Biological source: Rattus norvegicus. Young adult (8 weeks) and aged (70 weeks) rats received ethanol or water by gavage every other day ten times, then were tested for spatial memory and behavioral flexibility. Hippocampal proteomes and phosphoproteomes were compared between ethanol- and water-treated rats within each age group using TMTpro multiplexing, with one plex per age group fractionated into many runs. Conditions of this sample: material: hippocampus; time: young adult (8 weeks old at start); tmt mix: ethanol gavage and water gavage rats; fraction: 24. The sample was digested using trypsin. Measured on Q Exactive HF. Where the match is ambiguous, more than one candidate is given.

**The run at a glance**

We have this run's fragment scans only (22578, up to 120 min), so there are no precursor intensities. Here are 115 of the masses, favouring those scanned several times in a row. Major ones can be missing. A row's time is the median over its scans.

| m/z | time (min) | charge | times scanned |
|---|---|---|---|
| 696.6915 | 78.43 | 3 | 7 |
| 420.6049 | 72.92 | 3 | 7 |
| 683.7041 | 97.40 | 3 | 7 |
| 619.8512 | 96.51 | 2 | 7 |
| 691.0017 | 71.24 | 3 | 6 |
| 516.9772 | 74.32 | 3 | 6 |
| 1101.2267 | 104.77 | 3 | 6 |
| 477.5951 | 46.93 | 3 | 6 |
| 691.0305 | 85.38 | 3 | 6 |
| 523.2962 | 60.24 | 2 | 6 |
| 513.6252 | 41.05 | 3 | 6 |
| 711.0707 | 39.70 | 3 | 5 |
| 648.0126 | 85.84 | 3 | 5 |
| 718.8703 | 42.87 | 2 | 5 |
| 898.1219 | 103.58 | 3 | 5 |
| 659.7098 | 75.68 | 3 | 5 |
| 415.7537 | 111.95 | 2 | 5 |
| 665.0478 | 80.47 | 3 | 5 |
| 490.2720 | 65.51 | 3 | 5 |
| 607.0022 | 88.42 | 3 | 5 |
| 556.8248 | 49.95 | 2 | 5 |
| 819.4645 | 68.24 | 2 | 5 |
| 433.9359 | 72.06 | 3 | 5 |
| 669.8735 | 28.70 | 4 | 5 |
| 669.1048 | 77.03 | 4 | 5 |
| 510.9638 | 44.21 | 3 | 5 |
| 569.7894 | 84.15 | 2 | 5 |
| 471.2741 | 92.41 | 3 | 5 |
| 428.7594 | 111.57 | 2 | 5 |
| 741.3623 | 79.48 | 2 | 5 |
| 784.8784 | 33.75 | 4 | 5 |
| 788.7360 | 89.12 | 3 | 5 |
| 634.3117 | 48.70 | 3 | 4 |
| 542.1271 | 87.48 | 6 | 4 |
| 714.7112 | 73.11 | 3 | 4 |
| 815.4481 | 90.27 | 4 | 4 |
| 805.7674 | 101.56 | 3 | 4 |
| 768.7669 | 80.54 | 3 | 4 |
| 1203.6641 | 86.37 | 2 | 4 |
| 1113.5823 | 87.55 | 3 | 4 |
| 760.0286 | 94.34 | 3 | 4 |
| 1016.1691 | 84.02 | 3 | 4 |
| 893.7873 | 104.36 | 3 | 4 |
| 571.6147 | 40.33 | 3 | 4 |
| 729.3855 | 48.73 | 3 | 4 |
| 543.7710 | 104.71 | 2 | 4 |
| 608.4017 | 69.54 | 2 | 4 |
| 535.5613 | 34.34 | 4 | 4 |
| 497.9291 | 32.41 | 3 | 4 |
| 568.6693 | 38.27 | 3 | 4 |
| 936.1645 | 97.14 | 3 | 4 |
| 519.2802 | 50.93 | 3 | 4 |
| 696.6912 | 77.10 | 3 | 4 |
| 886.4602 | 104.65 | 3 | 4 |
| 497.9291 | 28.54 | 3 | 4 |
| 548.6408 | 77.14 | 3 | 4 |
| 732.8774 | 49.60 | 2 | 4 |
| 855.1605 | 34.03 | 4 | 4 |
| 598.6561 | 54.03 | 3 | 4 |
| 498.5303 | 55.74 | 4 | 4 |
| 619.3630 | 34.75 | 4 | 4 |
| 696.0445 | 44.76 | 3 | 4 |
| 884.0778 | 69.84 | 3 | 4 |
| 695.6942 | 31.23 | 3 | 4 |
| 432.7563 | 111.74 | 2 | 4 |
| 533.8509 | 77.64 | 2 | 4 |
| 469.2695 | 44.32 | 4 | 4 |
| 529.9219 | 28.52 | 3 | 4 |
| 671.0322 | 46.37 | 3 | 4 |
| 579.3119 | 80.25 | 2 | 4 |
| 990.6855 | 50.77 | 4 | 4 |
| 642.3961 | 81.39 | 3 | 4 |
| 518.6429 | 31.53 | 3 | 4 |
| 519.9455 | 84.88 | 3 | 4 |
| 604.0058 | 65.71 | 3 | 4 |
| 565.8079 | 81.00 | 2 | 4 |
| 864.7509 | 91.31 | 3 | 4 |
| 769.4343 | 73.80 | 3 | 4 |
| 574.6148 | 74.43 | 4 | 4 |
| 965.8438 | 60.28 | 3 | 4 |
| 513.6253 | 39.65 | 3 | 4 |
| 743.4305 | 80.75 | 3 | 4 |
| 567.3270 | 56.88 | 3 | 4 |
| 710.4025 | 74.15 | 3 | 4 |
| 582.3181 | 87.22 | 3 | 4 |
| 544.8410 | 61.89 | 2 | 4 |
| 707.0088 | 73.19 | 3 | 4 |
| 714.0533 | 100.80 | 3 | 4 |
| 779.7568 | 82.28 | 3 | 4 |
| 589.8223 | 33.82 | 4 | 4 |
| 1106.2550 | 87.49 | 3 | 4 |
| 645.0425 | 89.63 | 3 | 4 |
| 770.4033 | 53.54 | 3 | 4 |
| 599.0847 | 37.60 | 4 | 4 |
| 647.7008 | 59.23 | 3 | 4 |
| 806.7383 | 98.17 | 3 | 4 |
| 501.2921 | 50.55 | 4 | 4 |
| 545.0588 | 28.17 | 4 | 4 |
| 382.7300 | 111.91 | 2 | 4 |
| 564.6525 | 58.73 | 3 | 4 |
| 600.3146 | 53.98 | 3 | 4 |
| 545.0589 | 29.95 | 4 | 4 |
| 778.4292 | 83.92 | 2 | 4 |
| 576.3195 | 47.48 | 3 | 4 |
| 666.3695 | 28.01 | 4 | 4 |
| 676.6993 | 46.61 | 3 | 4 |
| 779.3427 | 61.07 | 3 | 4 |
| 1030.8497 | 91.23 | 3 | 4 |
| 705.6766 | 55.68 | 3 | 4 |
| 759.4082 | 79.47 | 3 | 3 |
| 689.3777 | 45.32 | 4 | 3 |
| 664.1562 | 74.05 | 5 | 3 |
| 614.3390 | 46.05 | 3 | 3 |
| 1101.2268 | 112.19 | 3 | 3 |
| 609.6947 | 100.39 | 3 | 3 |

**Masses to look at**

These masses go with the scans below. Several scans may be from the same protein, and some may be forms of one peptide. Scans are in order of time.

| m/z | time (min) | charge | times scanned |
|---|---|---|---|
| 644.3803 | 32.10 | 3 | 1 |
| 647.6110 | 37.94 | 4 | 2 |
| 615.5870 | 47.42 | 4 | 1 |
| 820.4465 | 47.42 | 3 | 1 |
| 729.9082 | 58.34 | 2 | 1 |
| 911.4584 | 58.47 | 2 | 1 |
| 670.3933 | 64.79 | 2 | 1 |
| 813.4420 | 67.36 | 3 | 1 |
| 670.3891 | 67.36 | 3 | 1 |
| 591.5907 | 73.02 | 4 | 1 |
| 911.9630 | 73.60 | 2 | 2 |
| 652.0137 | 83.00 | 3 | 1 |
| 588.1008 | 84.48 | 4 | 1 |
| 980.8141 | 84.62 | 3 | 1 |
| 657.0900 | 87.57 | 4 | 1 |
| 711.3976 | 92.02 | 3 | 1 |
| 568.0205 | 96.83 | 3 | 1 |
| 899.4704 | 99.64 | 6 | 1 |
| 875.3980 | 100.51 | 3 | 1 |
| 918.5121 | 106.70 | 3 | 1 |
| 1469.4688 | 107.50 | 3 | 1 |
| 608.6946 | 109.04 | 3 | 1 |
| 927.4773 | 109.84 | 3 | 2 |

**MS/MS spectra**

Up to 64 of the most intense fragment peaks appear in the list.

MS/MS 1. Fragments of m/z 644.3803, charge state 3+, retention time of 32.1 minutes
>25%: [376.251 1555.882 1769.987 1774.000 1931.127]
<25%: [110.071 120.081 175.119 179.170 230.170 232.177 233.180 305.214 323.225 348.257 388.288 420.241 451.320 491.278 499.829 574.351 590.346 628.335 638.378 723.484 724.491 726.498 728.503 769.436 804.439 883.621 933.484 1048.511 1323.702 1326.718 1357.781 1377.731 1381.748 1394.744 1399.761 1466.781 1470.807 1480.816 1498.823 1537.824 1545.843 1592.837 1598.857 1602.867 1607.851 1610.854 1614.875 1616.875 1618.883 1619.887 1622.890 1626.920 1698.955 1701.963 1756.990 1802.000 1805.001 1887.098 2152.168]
Fragment matches:
451.320,y1+ +K[TMTpro]
883.621,y2+ +K[TMTpro]
499.829,y3++ +D
1357.781,y6+ +TEE
1555.882,y8+ +PT
376.251,b1+ +[TMTpro]-A
574.351,b3+ +PT
804.439,b5+ +TE
933.484,b6+ +E
1048.511,b7+ +D
1480.816,b8+ +K[TMTpro]
769.436,y8-H2O++
348.257,a1+
638.378,precursor-H2O+++
1931.127,precursor+
305.214,cleaved tag
Best match: [TMTpro]-APTTEEDK[TMTpro]K[TMTpro]
Confidence in the match: 0.99
Protein: Eukaryotic translation initiation factor 3 subunit C (Eif3c, B5DFC8)

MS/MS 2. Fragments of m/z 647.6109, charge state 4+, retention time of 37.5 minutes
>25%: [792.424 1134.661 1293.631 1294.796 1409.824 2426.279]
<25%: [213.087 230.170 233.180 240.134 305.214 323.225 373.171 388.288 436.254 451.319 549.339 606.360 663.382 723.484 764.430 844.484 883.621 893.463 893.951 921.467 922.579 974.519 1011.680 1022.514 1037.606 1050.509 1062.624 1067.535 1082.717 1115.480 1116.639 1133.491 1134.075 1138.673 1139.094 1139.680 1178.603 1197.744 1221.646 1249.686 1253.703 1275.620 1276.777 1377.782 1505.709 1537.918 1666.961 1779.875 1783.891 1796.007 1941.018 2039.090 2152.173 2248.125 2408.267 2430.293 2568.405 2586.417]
Fragment matches:
451.319,y1+ +K[TMTpro]
883.621,y2+ +K[TMTpro]
1011.680,y3+ +Q
1082.717,y4+ +A
1197.744,y5+ +D
1294.796,y6+ +P
1409.824,y7+ +D
1178.603,b8+
1293.631,b9+ +D
1505.709,b11+ +PD
1276.777,y6-H2O+
1275.620,b9-H2O+
844.484,int PDAQK[TMTpro]
305.214,cleaved tag
Best match: MLGGEEEK[TMTpro]DPDAQK[TMTpro]K[TMTpro]
Confidence in the match: 0.99
Protein: Complexin-2 (Cplx2, P84087)

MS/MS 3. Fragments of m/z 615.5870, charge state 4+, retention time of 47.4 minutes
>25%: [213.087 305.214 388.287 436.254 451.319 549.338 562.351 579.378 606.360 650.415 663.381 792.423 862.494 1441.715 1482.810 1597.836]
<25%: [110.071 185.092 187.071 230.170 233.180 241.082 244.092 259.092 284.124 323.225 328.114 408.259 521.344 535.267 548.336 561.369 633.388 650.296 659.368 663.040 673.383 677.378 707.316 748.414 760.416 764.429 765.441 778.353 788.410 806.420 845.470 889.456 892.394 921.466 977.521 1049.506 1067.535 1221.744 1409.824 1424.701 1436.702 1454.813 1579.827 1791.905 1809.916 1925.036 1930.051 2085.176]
Fragment matches:
451.319,y1+ +K[TMTpro]
579.378,y2+ +Q
650.415,y3+ +A
765.441,y4+ +D
862.494,y5+ +P
977.521,y6+ +D
1409.824,y7+ +K[TMTpro]
436.254,b1+ +[TMTpro]-M
549.338,b2+ +L
606.360,b3+ +G
663.381,b4+ +G
792.423,b5+ +E
921.466,b6+ +E
1482.810,b8+ +EK[TMTpro]
1597.836,b9+ +D
1809.916,b11+ +PD
561.369,y2-H2O+
562.351,y2-NH3+
633.388,y3-NH3+
748.414,y4-NH3+
845.470,y5-NH3+
1579.827,b9-H2O+
1791.905,b11-H2O+
408.259,a1+
521.344,a2+
764.429,a5+
1454.813,a8+
185.092,int DP-CO
187.071,int GE
213.087,int DP
241.082,int EE-H2O
244.092,int GGE
259.092,int EE
284.124,int PDA
328.114,int DPD
548.336,int K[TMTpro]D
659.368,int EK[TMTpro]D-H2O
677.378,int EK[TMTpro]D
760.416,int K[TMTpro]DPD
806.420,int EEK[TMTpro]D
305.214,cleaved tag
Best match: [TMTpro]-MLGGEEEK[TMTpro]DPDAQK[TMTpro]
Confidence in the match: 0.99
Protein: Complexin-2 (Cplx2, P84087)

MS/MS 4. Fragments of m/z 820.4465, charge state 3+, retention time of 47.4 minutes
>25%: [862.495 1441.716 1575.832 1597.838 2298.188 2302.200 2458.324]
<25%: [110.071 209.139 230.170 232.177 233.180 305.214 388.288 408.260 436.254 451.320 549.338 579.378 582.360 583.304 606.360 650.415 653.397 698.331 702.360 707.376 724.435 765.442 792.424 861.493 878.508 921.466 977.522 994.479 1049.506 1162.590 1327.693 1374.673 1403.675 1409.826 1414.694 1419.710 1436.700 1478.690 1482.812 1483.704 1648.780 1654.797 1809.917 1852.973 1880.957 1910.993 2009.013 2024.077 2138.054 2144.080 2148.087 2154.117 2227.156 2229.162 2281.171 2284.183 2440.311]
Same neutral mass as scan 3, in a different charge state and at about the same time. Shared peaks include scan 3's b11+, y1+, y2+, y3+, y4+, y5+, y6+ and y7+.
Fragment matches:
451.320,y1+ +K[TMTpro]
579.378,y2+ +Q
650.415,y3+ +A
765.442,y4+ +D
862.495,y5+ +P
977.522,y6+ +D
1409.826,y7+ +K[TMTpro]
1910.993,y12+
2024.077,y13+ +L
436.254,b1+ +[TMTpro]-M
549.338,b2+ +L
606.360,b3+ +G
792.424,b5+ +GE
921.466,b6+ +E
1482.812,b8+ +EK[TMTpro]
1597.838,b9+ +D
1809.917,b11+ +PD
1880.957,b12+ +A
2009.013,b13+ +Q
408.260,a1+
305.214,cleaved tag
Best match: [TMTpro]-MLGGEEEK[TMTpro]DPDAQK[TMTpro]
Confidence in the match: 0.99
Protein: Complexin-2 (Cplx2, P84087)

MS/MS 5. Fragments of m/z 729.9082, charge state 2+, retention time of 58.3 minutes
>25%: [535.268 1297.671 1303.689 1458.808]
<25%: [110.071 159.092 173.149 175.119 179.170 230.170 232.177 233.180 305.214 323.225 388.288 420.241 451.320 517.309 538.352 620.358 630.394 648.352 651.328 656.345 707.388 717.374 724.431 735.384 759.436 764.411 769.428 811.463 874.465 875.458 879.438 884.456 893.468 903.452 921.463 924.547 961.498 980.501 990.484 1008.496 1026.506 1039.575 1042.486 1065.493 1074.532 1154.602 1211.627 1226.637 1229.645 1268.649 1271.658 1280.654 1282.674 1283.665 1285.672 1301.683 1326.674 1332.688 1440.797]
Fragment matches:
451.320,y1+ +K[TMTpro]
538.352,y2+ +S
724.431,y3+ +W
811.463,y4+ +S
924.547,y5+ +L
1039.575,y6+ +D
420.241,b1+ +[TMTpro]-D
535.268,b2+ +D
648.352,b3+ +L
735.384,b4+ +S
921.463,b5+ +W
1008.496,b6+ +S
717.374,b4-H2O+
903.452,b5-H2O+
990.484,b6-H2O+
620.358,a3+
707.388,a4+
893.468,a5+
980.501,a6+
1458.808,precursor+
159.092,imm(W)
305.214,cleaved tag
Best match: [TMTpro]-DDLSWSK[TMTpro]
Confidence in the match: 0.99
Protein: Gamma-aminobutyric acid type B receptor subunit 1 (Gabbr1, Q9Z0U4)

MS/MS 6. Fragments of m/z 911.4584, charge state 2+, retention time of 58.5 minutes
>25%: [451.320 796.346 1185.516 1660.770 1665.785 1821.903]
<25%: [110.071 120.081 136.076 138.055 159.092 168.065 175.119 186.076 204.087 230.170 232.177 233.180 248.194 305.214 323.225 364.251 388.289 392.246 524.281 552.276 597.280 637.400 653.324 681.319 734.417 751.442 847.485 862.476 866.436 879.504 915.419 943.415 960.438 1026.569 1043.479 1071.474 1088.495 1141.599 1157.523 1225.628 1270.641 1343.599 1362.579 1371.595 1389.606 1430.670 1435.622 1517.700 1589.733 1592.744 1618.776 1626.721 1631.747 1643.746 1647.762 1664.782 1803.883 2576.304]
Fragment matches:
451.320,y1+ +K[TMTpro]
637.400,y2+ +W
751.442,y3+ +N
879.504,y4+ +Q
1026.569,y5+ +F
1141.599,y6+ +D
1270.641,y7+ +E
1430.670,y8+ +C[Carbamidomethyl]
392.246,b1+ +[TMTpro]-S
552.276,b2+ +C[Carbamidomethyl]
681.319,b3+ +E
796.346,b4+ +D
943.415,b5+ +F
1071.474,b6+ +Q
1185.516,b7+ +N
1371.595,b8+ +W
734.417,y3-NH3+
862.476,y4-NH3+
364.251,a1+
524.281,a2+
653.324,a3+
915.419,a5+
1043.479,a6+
1157.523,a7+
1343.599,a8+
1821.903,precursor+
120.081,imm(F)
159.092,imm(W)
305.214,cleaved tag
Best match: [TMTpro]-SC[Carbamidomethyl]EDFQNWK[TMTpro]
Confidence in the match: 0.99
Protein: RBR-type E3 ubiquitin transferase (Rnf31, E9PU29)

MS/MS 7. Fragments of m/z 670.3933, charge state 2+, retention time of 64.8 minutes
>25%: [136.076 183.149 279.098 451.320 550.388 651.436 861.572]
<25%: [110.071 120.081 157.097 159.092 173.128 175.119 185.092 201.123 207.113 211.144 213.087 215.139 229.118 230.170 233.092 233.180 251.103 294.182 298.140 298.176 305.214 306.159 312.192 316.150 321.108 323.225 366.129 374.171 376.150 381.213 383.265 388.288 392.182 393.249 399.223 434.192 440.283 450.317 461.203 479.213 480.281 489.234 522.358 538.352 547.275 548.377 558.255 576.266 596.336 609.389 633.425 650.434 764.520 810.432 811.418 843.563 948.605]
Fragment matches:
451.320,y1+ +K[TMTpro]
550.388,y2+ +V
651.436,y3+ +T
764.520,y4+ +I
861.572,y5+ +P
948.605,y6+ +S
279.098,b2+ +YD
392.182,b3+ +L
479.213,b4+ +S
576.266,b5+ +P
633.425,y3-H2O+
843.563,y5-H2O+
374.171,b3-H2O+
461.203,b4-H2O+
558.255,b5-H2O+
251.103,a2+
157.097,int SP-CO
173.128,int LS-CO
183.149,int PI-CO
185.092,int SP
201.123,int LS
211.144,int PI
215.139,int IT
229.118,int DL
294.182,int PIT-H2O
298.140,int DLS-H2O
298.176,int LSP
312.192,int PIT
316.150,int DLS
399.223,int SPIT
136.076,imm(Y)
305.214,cleaved tag
Best match: YDLSPITVK[TMTpro]
Confidence in the match: 0.99
Protein: Endoplasmic reticulum-Golgi intermediate compartment protein (Ergic1, A0ABK0LBR7)

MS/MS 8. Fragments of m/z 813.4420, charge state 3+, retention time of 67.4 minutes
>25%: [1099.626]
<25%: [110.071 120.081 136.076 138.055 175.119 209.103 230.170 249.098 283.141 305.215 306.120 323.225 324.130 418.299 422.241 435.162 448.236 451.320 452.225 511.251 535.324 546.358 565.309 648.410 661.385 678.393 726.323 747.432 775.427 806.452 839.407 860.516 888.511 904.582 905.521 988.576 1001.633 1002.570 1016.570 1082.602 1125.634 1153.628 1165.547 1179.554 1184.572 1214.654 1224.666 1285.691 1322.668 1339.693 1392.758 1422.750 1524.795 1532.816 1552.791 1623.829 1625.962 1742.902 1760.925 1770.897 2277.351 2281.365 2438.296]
Fragment matches:
175.119,y1+ +R
452.225,y3+ +YN
565.309,y4+ +L
678.393,y5+ +I
806.452,y6+ +Q
905.521,y7+ +V
1002.570,y8+ +P
1099.626,y9+ +P
1214.654,y10+ +D
1285.691,y11+ +A
1422.750,y12+ +H
418.299,b1+ +[TMTpro]-L
546.358,b2+ +Q
661.385,b3+ +D
775.427,b4+ +N
888.511,b5+ +I
1016.570,b6+ +Q
1153.628,b7+ +H
1224.666,b8+ +A
1339.693,b9+ +D
1760.925,b13+
1082.602,y9-NH3+
1322.668,b9-NH3+
1742.902,b13-H2O+
747.432,a4+
860.516,a5+
988.576,a6+
1125.634,a7+
2438.296,precursor+
209.103,int HA
324.130,int HAD
422.241,int PPVQ
535.324,int PPVQI
648.410,int PPVQIL
110.071,imm(H)
136.076,imm(Y)
305.215,cleaved tag
Best match: [TMTpro]-LQDNIQHADPPVQILYNR
Confidence in the match: 0.99
Protein: Eukaryotic translation initiation factor 3 subunit C (Eif3c, B5DFC8)

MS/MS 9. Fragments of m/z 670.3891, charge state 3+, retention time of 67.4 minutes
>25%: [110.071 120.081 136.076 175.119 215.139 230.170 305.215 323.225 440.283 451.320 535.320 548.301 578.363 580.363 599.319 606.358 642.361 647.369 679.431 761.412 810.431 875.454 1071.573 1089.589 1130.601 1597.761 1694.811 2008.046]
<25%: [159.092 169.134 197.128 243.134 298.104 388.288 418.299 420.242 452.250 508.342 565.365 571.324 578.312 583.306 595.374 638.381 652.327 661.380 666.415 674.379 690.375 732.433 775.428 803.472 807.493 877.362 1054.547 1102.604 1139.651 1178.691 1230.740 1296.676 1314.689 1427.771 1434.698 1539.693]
Fragment matches:
451.320,y1+ +K[TMTpro]
580.363,y2+ +E
679.431,y3+ +V
807.493,y4+ +Q
420.242,b1+ +[TMTpro]-D
548.301,b3+ +AG
647.369,b4+ +V
761.412,b5+ +N
875.454,b6+ +N
1089.589,b8+ +LT
1230.740,y8-H2O+
1071.573,b8-H2O+
305.215,cleaved tag
Best match: [TMTpro]-DAGVNNLTIQVEK[TMTpro]
Confidence in the match: 0.99
Protein: Zinc transporter (Slc30a5, A6I5B5)

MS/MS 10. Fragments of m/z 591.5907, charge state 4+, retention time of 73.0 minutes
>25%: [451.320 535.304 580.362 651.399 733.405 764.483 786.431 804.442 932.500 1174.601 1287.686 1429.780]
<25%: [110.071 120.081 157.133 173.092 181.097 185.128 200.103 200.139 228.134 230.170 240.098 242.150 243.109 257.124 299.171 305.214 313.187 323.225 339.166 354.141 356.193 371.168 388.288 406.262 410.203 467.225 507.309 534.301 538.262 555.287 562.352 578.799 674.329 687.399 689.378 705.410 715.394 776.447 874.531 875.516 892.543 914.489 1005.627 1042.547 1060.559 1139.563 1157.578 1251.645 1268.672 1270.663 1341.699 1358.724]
Fragment matches:
451.320,y1+ +K[TMTpro]
580.362,y2+ +E
651.399,y3+ +A
764.483,y4+ +L
892.543,y5+ +Q
1005.627,y6+ +L
406.262,b1+ +[TMTpro]-T
535.304,b2+ +E
733.405,b4+ +PT
804.442,b5+ +A
932.500,b6+ +Q
1060.559,b7+ +Q
1174.601,b8+ +N
1287.686,b9+ +L
1358.724,b10+ +A
562.352,y2-H2O+
874.531,y5-H2O+
875.516,y5-NH3+
715.394,b4-H2O+
786.431,b5-H2O+
914.489,b6-H2O+
1042.547,b7-H2O+
1157.578,b8-NH3+
1270.663,b9-NH3+
1341.699,b10-NH3+
507.309,a2+
705.410,a4+
776.447,a5+
157.133,int LA-CO
173.092,int TA
185.128,int LA
200.103,int AQ
200.139,int NL-CO
228.134,int NL
242.150,int LQ
243.109,int QN
257.124,int QQ
299.171,int NLA
313.187,int ALQ
356.193,int QNL
371.168,int QQN
305.214,cleaved tag
Best match: [TMTpro]-TEPTAQQNLALQLAEK[TMTpro]
Confidence in the match: 0.99
Protein: Eukaryotic translation initiation factor 3 subunit C (Eif3c, B5DFC8)

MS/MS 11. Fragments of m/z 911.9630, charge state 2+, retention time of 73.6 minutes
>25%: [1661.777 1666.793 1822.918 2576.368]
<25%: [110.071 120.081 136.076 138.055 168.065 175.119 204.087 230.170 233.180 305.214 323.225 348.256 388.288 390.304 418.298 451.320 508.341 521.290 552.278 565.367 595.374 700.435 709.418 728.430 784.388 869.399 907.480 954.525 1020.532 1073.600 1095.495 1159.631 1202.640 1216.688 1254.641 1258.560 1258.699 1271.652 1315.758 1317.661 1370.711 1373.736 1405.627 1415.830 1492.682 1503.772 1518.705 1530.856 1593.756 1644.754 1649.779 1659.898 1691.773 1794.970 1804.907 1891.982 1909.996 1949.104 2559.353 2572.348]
Fragment matches:
175.119,y1+ +R
552.278,y4+ +VYD
869.399,y7+ +TTD
1095.495,y9+ +PE
1258.560,y10+ +Y
1405.627,y11+ +F
418.298,b1+ +[TMTpro]-I
565.367,b2+ +F
728.430,b3+ +Y
954.525,b5+ +PE
1271.652,b8+ +TTD
1370.711,b9+ +V
390.304,a1+
700.435,a3+
1822.918,precursor+
120.081,imm(F)
136.076,imm(Y)
305.214,cleaved tag
Best match: [TMTpro]-IFYPETTDVYDR
Confidence in the match: 0.99
Protein: IQ motif containing GTPase activating protein 2 (Iqgap2, A0A8I6AM38)

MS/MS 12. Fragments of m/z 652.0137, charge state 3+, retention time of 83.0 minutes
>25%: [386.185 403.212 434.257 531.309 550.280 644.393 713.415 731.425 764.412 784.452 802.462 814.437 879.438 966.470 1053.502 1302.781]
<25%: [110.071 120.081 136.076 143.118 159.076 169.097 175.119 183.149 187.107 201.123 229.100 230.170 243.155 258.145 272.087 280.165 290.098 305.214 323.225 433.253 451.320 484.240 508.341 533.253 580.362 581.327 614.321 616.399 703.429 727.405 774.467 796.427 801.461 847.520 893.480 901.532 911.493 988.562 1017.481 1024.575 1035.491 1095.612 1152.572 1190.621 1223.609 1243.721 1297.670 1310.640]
Fragment matches:
175.119,y1+ +R
403.212,y3+ +PM
550.280,y4+ +F
764.412,y6+ +IT
879.438,y7+ +D
966.470,y8+ +S
1053.502,y9+ +S
1152.572,y10+ +V
1223.609,y11+ +A
1310.640,y12+ +S
434.257,b1+ +[TMTpro]-E
531.309,b2+ +P
644.393,b3+ +I
731.425,b4+ +S
802.462,b5+ +A
901.532,b6+ +V
988.562,b7+ +S
1190.621,b9+ +SD
386.185,y3-NH3+
533.253,y4-NH3+
1035.491,y9-H2O+
713.415,b4-H2O+
784.452,b5-H2O+
616.399,a3+
703.429,a4+
774.467,a5+
159.076,int SA
169.097,int VS-H2O
187.107,int VS
201.123,int IS
229.100,int PM
258.145,int SAV
272.087,int SSD-H2O
290.098,int SSD
120.081,imm(F)
305.214,cleaved tag
Best match: [TMTpro]-EPISAVSSDITFPMR
Confidence in the match: 0.99
Protein: Adhesion G protein-coupled receptor B2 (Adgrb2, D3ZN99)

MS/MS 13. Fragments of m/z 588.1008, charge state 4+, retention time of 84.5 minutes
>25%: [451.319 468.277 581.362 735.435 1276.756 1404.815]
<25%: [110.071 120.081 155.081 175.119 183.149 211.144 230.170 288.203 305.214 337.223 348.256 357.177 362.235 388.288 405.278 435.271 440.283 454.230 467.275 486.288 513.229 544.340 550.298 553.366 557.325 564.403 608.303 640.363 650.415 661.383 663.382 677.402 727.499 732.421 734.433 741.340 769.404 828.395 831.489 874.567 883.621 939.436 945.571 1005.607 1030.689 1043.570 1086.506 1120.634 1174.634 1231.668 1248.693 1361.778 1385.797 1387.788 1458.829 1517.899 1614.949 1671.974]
Fragment matches:
451.319,y1+ +K[TMTpro]
883.621,y2+ +K[TMTpro]
1030.689,y3+ +F
1276.756,y5+ +DM
1404.815,y6+ +Q
1517.899,y7+ +L
1614.949,y8+ +P
1671.974,y9+ +G
468.277,b1+ +[TMTpro]-Y
581.362,b2+ +L
735.435,b4+ +PG
945.571,b6+ +PL
1387.788,y6-NH3+
440.283,a1+
553.366,a2+
650.415,a3+
155.081,int PG
183.149,int LP-CO
211.144,int LP
357.177,int LQD
454.230,int PLQD
608.303,int PGPLQD
120.081,imm(F)
305.214,cleaved tag
Best match: [TMTpro]-YLPGPLQDMFK[TMTpro]K[TMTpro]
Confidence in the match: 0.99
Protein: Complexin-2 (Cplx2, P84087) (or a close relative)

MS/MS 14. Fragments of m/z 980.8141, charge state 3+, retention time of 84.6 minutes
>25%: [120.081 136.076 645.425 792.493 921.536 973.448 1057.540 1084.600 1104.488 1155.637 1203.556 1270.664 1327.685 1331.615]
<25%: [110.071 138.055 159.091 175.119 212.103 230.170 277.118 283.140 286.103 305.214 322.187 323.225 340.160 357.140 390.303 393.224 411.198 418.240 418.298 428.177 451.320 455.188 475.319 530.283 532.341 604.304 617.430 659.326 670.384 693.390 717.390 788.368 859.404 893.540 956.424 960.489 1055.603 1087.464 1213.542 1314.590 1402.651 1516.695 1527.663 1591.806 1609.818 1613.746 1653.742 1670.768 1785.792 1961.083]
Fragment matches:
175.119,y1+ +R
322.187,y2+ +F
393.224,y3+ +A
530.283,y4+ +H
659.326,y5+ +E
788.368,y6+ +E
859.404,y7+ +A
973.448,y8+ +N
1104.488,y9+ +M
1203.556,y10+ +V
1331.615,y11+ +Q
1402.651,y12+ +A
1516.695,y13+ +N
1613.746,y14+ +P
1670.768,y15+ +G
1785.792,y16+ +D
418.298,b1+ +[TMTpro]-I
475.319,b2+ +G
532.341,b3+ +G
645.425,b4+ +I
792.493,b5+ +F
921.536,b6+ +E
1084.600,b7+ +Y
1155.637,b8+ +A
1270.664,b9+ +D
1327.685,b10+ +G
1609.818,b13+ +PNA
956.424,y8-NH3+
1087.464,y9-NH3+
1314.590,y11-NH3+
1653.742,y15-NH3+
1591.806,b13-H2O+
390.303,a1+
617.430,a4+
893.540,a6+
212.103,int PN
277.118,int FE
283.140,int PNA
340.160,int GPNA
411.198,int PNAQ
110.071,imm(H)
120.081,imm(F)
136.076,imm(Y)
305.214,cleaved tag
Best match: [TMTpro]-IGGIFEYADGPNAQVMNAEEHAFR
Confidence in the match: 0.99
Protein: Glutamate receptor ionotropic, kainate 3 (Grik3, P42264)

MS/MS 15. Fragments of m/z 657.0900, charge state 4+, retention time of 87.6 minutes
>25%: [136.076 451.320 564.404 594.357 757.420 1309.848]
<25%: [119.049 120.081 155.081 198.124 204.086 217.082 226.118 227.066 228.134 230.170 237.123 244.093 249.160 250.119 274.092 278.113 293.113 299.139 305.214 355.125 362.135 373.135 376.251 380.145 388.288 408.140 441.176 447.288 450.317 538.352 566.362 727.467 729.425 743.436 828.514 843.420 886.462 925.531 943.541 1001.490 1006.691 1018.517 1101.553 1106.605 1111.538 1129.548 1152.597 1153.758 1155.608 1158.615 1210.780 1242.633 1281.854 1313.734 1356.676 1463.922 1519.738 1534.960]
Fragment matches:
451.320,y1+ +K[TMTpro]
564.404,y2+ +I
727.467,y3+ +Y
828.514,y4+ +T
943.541,y5+ +D
1106.605,y6+ +Y
376.251,b1+ +[TMTpro]-A
447.288,b2+ +A
594.357,b3+ +F
757.420,b4+ +Y
886.462,b5+ +E
1001.490,b6+ +D
1129.548,b7+ +Q
1242.633,b8+ +I
1356.676,b9+ +N
1519.738,b10+ +Y
925.531,y5-H2O+
1111.538,b7-H2O+
566.362,a3+
729.425,a4+
1101.553,a7+
217.082,int DT
228.134,int IN
244.093,int DQ
250.119,int NY-CO
278.113,int NY
293.113,int YE
355.125,int EDQ-H2O
362.135,int YDT-H2O
373.135,int EDQ
380.145,int YDT
408.140,int YED
441.176,int NYY
120.081,imm(F)
136.076,imm(Y)
305.214,cleaved tag
Best match: [TMTpro]-AAFYEDQINYYDTYIK[TMTpro]
Confidence in the match: 0.99
Protein: IQ motif containing GTPase activating protein 2 (Iqgap2, A0A8I6AM38)

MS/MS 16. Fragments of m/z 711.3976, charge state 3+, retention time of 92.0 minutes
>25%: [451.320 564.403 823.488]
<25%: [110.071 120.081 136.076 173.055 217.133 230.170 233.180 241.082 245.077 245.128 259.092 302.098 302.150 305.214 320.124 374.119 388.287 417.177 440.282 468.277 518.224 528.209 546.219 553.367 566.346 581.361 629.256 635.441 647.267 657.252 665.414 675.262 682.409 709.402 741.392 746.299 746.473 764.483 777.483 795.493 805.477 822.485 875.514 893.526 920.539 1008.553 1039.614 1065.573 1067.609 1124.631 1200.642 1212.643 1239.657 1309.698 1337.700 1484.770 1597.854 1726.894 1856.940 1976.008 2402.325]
Fragment matches:
451.320,y1+ +K[TMTpro]
564.403,y2+ +L
635.441,y3+ +A
764.483,y4+ +E
893.526,y5+ +E
1008.553,y6+ +D
1065.573,y7+ +G
1212.643,y8+ +F
1309.698,y9+ +P
468.277,b1+ +[TMTpro]-Y
581.361,b2+ +I
823.488,b4+ +EL
920.539,b5+ +P
1067.609,b6+ +F
1124.631,b7+ +G
1239.657,b8+ +D
746.473,y4-H2O+
875.514,y5-H2O+
805.477,b4-H2O+
440.282,a1+
553.367,a2+
682.409,a3+
795.493,a4+
1039.614,a6+
173.055,int GD
217.133,int PF-CO
241.082,int EE-H2O
245.077,int DE
245.128,int PF
259.092,int EE
302.098,int GDE
302.150,int PFG
320.124,int FGD
374.119,int DEE
417.177,int PFGD
546.219,int PFGDE
675.262,int PFGDEE
120.081,imm(F)
136.076,imm(Y)
305.214,cleaved tag
Best match: [TMTpro]-YIELPFGDEEALK[TMTpro]
Confidence in the match: 0.99
Protein: Cathepsin S (Ctss, Q02765)

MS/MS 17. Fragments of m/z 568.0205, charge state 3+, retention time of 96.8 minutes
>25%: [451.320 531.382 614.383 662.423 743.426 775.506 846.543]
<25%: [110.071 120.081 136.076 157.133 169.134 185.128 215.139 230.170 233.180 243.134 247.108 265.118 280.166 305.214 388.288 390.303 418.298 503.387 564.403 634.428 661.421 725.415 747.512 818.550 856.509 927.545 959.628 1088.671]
Fragment matches:
451.320,y1+ +K[TMTpro]
614.383,y2+ +Y
743.426,y3+ +E
856.509,y4+ +I
927.545,y5+ +A
418.298,b1+ +[TMTpro]-L
531.382,b2+ +L
662.423,b3+ +M
775.506,b4+ +I
846.543,b5+ +A
959.628,b6+ +I
1088.671,b7+ +E
725.415,y3-H2O+
390.303,a1+
503.387,a2+
634.428,a3+
747.512,a4+
818.550,a5+
157.133,int IA-CO
185.128,int IA
215.139,int IE-CO
243.134,int IE
136.076,imm(Y)
305.214,cleaved tag
Best match: [TMTpro]-LLMIAIEYK[TMTpro]
Confidence in the match: 0.99
Protein: Calcium-activated potassium channel subunit alpha-1 (Kcnma1, F1LNC7)

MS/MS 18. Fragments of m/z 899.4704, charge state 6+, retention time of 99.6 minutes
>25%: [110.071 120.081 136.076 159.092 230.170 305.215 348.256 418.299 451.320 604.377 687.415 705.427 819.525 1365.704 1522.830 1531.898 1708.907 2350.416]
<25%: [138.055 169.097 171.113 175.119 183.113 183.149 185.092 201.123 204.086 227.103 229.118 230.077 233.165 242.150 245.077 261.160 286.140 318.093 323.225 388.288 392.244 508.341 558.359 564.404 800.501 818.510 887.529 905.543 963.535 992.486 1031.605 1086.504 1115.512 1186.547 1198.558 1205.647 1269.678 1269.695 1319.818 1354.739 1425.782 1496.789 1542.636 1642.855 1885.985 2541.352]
Fragment matches:
451.320,y1+ +K[TMTpro]
564.404,y2+ +L
819.525,y5+ +PAS
1031.605,y7+ +PD
2350.416,y13+
418.299,b1+ +[TMTpro]-L
604.377,b2+ +W
705.427,b3+ +T
818.510,b4+ +L
905.543,b5+ +S
1205.647,b8+ +AND
687.415,b3-H2O+
800.501,b4-H2O+
887.529,b5-H2O+
318.093,int DDS
1319.818,int PEDLK[TMTpro]K[TMTpro]
159.092,imm(W)
305.215,cleaved tag
Best match: [TMTpro]-LWTLSANDMEDDSMDLIDSDELLDPEDLK[TMTpro]K[TMTpro]PDPASLK[TMTpro]
Confidence in the match: 0.90
Protein: Anamorsin (Ciapin1, Q5XID1)

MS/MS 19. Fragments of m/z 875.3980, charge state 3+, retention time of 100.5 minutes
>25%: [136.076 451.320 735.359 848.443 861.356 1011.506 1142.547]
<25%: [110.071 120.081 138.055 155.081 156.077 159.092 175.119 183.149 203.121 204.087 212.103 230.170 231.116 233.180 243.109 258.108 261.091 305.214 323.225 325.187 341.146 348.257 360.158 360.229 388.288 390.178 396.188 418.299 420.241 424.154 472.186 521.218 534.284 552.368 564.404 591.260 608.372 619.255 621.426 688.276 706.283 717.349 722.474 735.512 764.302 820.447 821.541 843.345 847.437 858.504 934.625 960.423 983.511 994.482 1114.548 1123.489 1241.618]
Fragment matches:
156.077,y1+ +H
243.109,y2+ +S
390.178,y3+ +F
521.218,y4+ +M
764.302,y7+ +GGE
861.356,y8+ +P
960.423,y9+ +V
1123.489,y10+ +Y
420.241,b1+ +[TMTpro]-D
534.284,b2+ +N
735.359,b4+ +SN
848.443,b5+ +L
1011.506,b6+ +Y
1142.547,b7+ +M
1241.618,b8+ +V
843.345,y8-H2O+
717.349,b4-H2O+
994.482,b6-NH3+
820.447,a5+
983.511,a6+
1114.548,a7+
155.081,int PG
203.121,int MV-CO
212.103,int PGG
231.116,int MV
261.091,int ME
341.146,int PGGE
360.158,int VME
424.154,int MEY
472.186,int PGGEM
619.255,int PGGEMF
110.071,imm(H)
120.081,imm(F)
136.076,imm(Y)
305.214,cleaved tag
Best match: [TMTpro]-DNSNLYMVMEYVPGGEMFSH
Confidence in the match: 0.99
Protein: cAMP-dependent protein kinase catalytic subunit beta (Prkacb, P68182) (or a close relative)

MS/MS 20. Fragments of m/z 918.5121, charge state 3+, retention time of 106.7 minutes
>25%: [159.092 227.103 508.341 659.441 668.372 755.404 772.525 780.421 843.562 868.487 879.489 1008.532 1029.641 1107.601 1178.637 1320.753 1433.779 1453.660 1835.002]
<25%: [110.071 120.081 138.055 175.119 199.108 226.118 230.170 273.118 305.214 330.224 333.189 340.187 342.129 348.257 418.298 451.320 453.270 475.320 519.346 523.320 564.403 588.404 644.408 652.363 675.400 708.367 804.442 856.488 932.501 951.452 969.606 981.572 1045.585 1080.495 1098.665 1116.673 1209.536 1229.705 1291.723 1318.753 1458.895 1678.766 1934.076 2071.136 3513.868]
Fragment matches:
451.320,y1+ +K[TMTpro]
508.341,y2+ +G
668.372,y3+ +C[Carbamidomethyl]
755.404,y4+ +S
868.487,y5+ +L
981.572,y6+ +L
1320.753,y9+ +PEL
475.320,b2+ +[TMTpro]-GI
588.404,b3+ +L
659.441,b4+ +A
772.525,b5+ +I
843.562,b6+ +A
1029.641,b7+ +W
1116.673,b8+ +S
1318.753,b10+ +MA
1433.779,b11+ +D
652.363,y9-NH3++
1098.665,b8-H2O+
1229.705,b9-H2O+
199.108,int PE-CO
227.103,int PE
340.187,int PEL
342.129,int DPE
453.270,int PELL
159.092,imm(W)
305.214,cleaved tag
Best match: [TMTpro]-GILAIAWSMADPELLLSC[Carbamidomethyl]GK[TMTpro]
Confidence in the match: 0.98
Protein: Protein transport protein Sec31A (Sec31a, Q9Z2Q1)

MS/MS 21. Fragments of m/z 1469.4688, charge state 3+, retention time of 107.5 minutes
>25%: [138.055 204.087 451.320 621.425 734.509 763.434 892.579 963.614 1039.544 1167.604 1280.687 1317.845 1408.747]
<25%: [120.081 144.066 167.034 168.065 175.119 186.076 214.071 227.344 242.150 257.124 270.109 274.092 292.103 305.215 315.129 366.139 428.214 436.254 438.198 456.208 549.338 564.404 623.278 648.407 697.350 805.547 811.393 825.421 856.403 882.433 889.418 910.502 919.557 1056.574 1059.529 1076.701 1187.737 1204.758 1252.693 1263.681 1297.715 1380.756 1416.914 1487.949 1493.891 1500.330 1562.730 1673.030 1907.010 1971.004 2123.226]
Fragment matches:
451.320,y1+ +K[TMTpro]
564.404,y2+ +L
621.425,y3+ +G
734.509,y4+ +L
805.547,y5+ +A
892.579,y6+ +S
963.614,y7+ +A
1076.701,y8+ +I
1204.758,y9+ +Q
1317.845,y10+ +I
1416.914,y11+ +V
1487.949,y12+ +A
1673.030,y14+ +GQ
436.254,b1+ +[TMTpro]-M
549.338,b2+ +L
648.407,b3+ +V
763.434,b4+ +D
910.502,b5+ +F
1039.544,b6+ +E
1167.604,b7+ +Q
1280.687,b8+ +L
1408.747,b9+ +Q
1187.737,y9-NH3+
1252.693,a8+
1380.756,a9+
242.150,int QL
257.124,int GQA
270.109,int PGD
456.208,int PGDSV
120.081,imm(F)
305.215,cleaved tag
Best match: [TMTpro]-MLVDFEQLQPGDSVIQNASNSGVGQAVIQIASALGLK[TMTpro]
Confidence in the match: 0.99
Protein: Enoyl-[acyl-carrier-protein] reductase, mitochondrial (Mecr, Q9Z311)

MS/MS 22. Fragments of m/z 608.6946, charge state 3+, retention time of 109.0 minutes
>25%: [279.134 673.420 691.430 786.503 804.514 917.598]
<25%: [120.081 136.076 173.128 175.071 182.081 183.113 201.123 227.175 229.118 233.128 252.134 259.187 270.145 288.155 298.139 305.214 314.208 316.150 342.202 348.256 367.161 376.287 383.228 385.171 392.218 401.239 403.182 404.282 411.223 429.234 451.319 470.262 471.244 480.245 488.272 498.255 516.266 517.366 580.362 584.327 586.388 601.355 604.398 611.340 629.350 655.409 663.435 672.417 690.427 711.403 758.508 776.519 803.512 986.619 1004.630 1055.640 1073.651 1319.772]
Fragment matches:
182.081,y1+ +Y
279.134,y2+ +P
392.218,y3+ +L
404.282,b1+ +[TMTpro]-V
517.366,b2+ +L
604.398,b3+ +S
691.430,b4+ +S
804.514,b5+ +I
917.598,b6+ +I
1004.630,b7+ +S
1319.772,b10+ +SLD
586.388,b3-H2O+
673.420,b4-H2O+
786.503,b5-H2O+
986.619,b7-H2O+
1073.651,b8-H2O+
376.287,a1+
663.435,a4+
776.519,a5+
173.128,int LS-CO
175.071,int SS
183.113,int LS-H2O
201.123,int LS
227.175,int II
229.118,int LD
270.145,int LSS-H2O
288.155,int LSS
298.139,int SLD-H2O
314.208,int SII
316.150,int SLD
342.202,int LDL
401.239,int LSSI
403.182,int SSLD
429.234,int SLDL
136.076,imm(Y)
305.214,cleaved tag
Best match: [TMTpro]-VLSSIISSLDLLPY
Confidence in the match: 0.99
Protein: IQ motif containing GTPase activating protein 2 (Iqgap2, A0A8I6AM38)

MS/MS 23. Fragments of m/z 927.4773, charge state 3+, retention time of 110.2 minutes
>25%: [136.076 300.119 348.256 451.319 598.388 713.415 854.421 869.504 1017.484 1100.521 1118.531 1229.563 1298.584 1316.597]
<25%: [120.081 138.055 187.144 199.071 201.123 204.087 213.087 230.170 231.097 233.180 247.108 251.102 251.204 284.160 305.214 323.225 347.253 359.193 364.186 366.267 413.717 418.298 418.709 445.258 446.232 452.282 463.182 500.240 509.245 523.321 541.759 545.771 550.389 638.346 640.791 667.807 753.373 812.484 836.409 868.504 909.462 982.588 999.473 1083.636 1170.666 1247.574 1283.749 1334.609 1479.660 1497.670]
Fragment matches:
451.319,y1+ +K[TMTpro]
598.388,y2+ +F
713.415,y3+ +D
812.484,y4+ +V
869.504,y5+ +G
982.588,y6+ +I
1083.636,y7+ +T
1170.666,y8+ +S
1283.749,y9+ +I
452.282,b1+ +[TMTpro]-F
523.321,b2+ +A
638.346,b3+ +D
753.373,b4+ +D
854.421,b5+ +T
1017.484,b6+ +Y
1118.531,b7+ +T
1247.574,b8+ +E
1334.609,b9+ +S
1497.670,b10+ +Y
836.409,b5-H2O+
999.473,b6-H2O+
1100.521,b7-H2O+
1229.563,b8-H2O+
1316.597,b9-H2O+
1479.660,b10-H2O+
201.123,int IS
213.087,int TE-H2O
231.097,int TE
251.102,int SY
359.193,int STIG
364.186,int SYI
120.081,imm(F)
136.076,imm(Y)
305.214,cleaved tag
Best match: [TMTpro]-FADDTYTESYISTIGVDFK[TMTpro]
Confidence in the match: 0.99
Protein: Ras-related protein Rab-1A (Rab1A, Q6NYB7) (or a close relative)

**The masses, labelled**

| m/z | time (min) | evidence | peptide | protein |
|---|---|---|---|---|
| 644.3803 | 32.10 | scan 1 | [TMTpro]-APTTEEDK[TMTpro]K[TMTpro] | Eif3c |
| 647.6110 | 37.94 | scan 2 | MLGGEEEK[TMTpro]DPDAQK[TMTpro]K[TMTpro] | Cplx2 |
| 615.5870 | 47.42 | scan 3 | [TMTpro]-MLGGEEEK[TMTpro]DPDAQK[TMTpro] | Cplx2 |
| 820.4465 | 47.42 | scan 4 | [TMTpro]-MLGGEEEK[TMTpro]DPDAQK[TMTpro] | Cplx2 |
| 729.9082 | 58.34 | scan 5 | [TMTpro]-DDLSWSK[TMTpro] | Gabbr1 |
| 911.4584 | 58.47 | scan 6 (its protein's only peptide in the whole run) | [TMTpro]-SC[Carbamidomethyl]EDFQNWK[TMTpro] | Rnf31 (rests on one peptide) |
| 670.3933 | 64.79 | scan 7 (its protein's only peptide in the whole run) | YDLSPITVK[TMTpro] | Ergic1 (rests on one peptide) |
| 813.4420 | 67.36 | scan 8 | [TMTpro]-LQDNIQHADPPVQILYNR | Eif3c |
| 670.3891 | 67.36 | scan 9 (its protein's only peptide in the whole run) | [TMTpro]-DAGVNNLTIQVEK[TMTpro] | Slc30a5 (rests on one peptide) |
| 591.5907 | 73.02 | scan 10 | [TMTpro]-TEPTAQQNLALQLAEK[TMTpro] | Eif3c |
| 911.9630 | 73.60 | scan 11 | [TMTpro]-IFYPETTDVYDR | Iqgap2 |
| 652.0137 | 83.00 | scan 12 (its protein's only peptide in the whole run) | [TMTpro]-EPISAVSSDITFPMR | Adgrb2 (rests on one peptide) |
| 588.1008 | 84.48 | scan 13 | [TMTpro]-YLPGPLQDMFK[TMTpro]K[TMTpro] | Cplx2 (or a close relative) |
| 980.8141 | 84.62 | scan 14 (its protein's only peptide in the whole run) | [TMTpro]-IGGIFEYADGPNAQVMNAEEHAFR | Grik3 (rests on one peptide) |
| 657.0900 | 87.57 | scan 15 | [TMTpro]-AAFYEDQINYYDTYIK[TMTpro] | Iqgap2 |
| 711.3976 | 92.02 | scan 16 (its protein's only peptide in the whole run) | [TMTpro]-YIELPFGDEEALK[TMTpro] | Ctss (rests on one peptide) |
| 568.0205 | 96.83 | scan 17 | [TMTpro]-LLMIAIEYK[TMTpro] | Kcnma1 |
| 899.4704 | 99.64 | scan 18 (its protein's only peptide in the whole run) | [TMTpro]-LWTLSANDMEDDSMDLIDSDELLDPEDLK[TMTpro]K[TMTpro]PDPASLK[TMTpro] | Ciapin1 (rests on one peptide) |
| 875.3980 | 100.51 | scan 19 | [TMTpro]-DNSNLYMVMEYVPGGEMFSH | Prkacb (or a close relative) |
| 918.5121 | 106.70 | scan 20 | [TMTpro]-GILAIAWSMADPELLLSC[Carbamidomethyl]GK[TMTpro] | Sec31a |
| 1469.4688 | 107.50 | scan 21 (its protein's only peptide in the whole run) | [TMTpro]-MLVDFEQLQPGDSVIQNASNSGVGQAVIQIASALGLK[TMTpro] | Mecr (rests on one peptide) |
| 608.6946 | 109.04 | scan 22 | [TMTpro]-VLSSIISSLDLLPY | Iqgap2 |
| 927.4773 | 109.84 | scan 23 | [TMTpro]-FADDTYTESYISTIGVDFK[TMTpro] | Rab1A (or a close relative) |

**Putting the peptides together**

- Scans 1, 8 and 10: 3 peptides of Eukaryotic translation initiation factor 3 subunit C (Eif3c, B5DFC8). These scans cover residues 258-266, 592-609 and 845-860 of its 911 residues.
- Scans 2, 3, 4 and 13: 3 peptides of Complexin-2 (Cplx2, P84087). These scans cover residues 19-33 and 123-134 of its 134 residues. 1 of the peptides could also come from a close relative.
- Scans 11, 15 and 22: 3 peptides of IQ motif containing GTPase activating protein 2 (Iqgap2, A0A8I6AM38). These scans cover residues 128-139, 1058-1071 and 1432-1447 of its 1575 residues.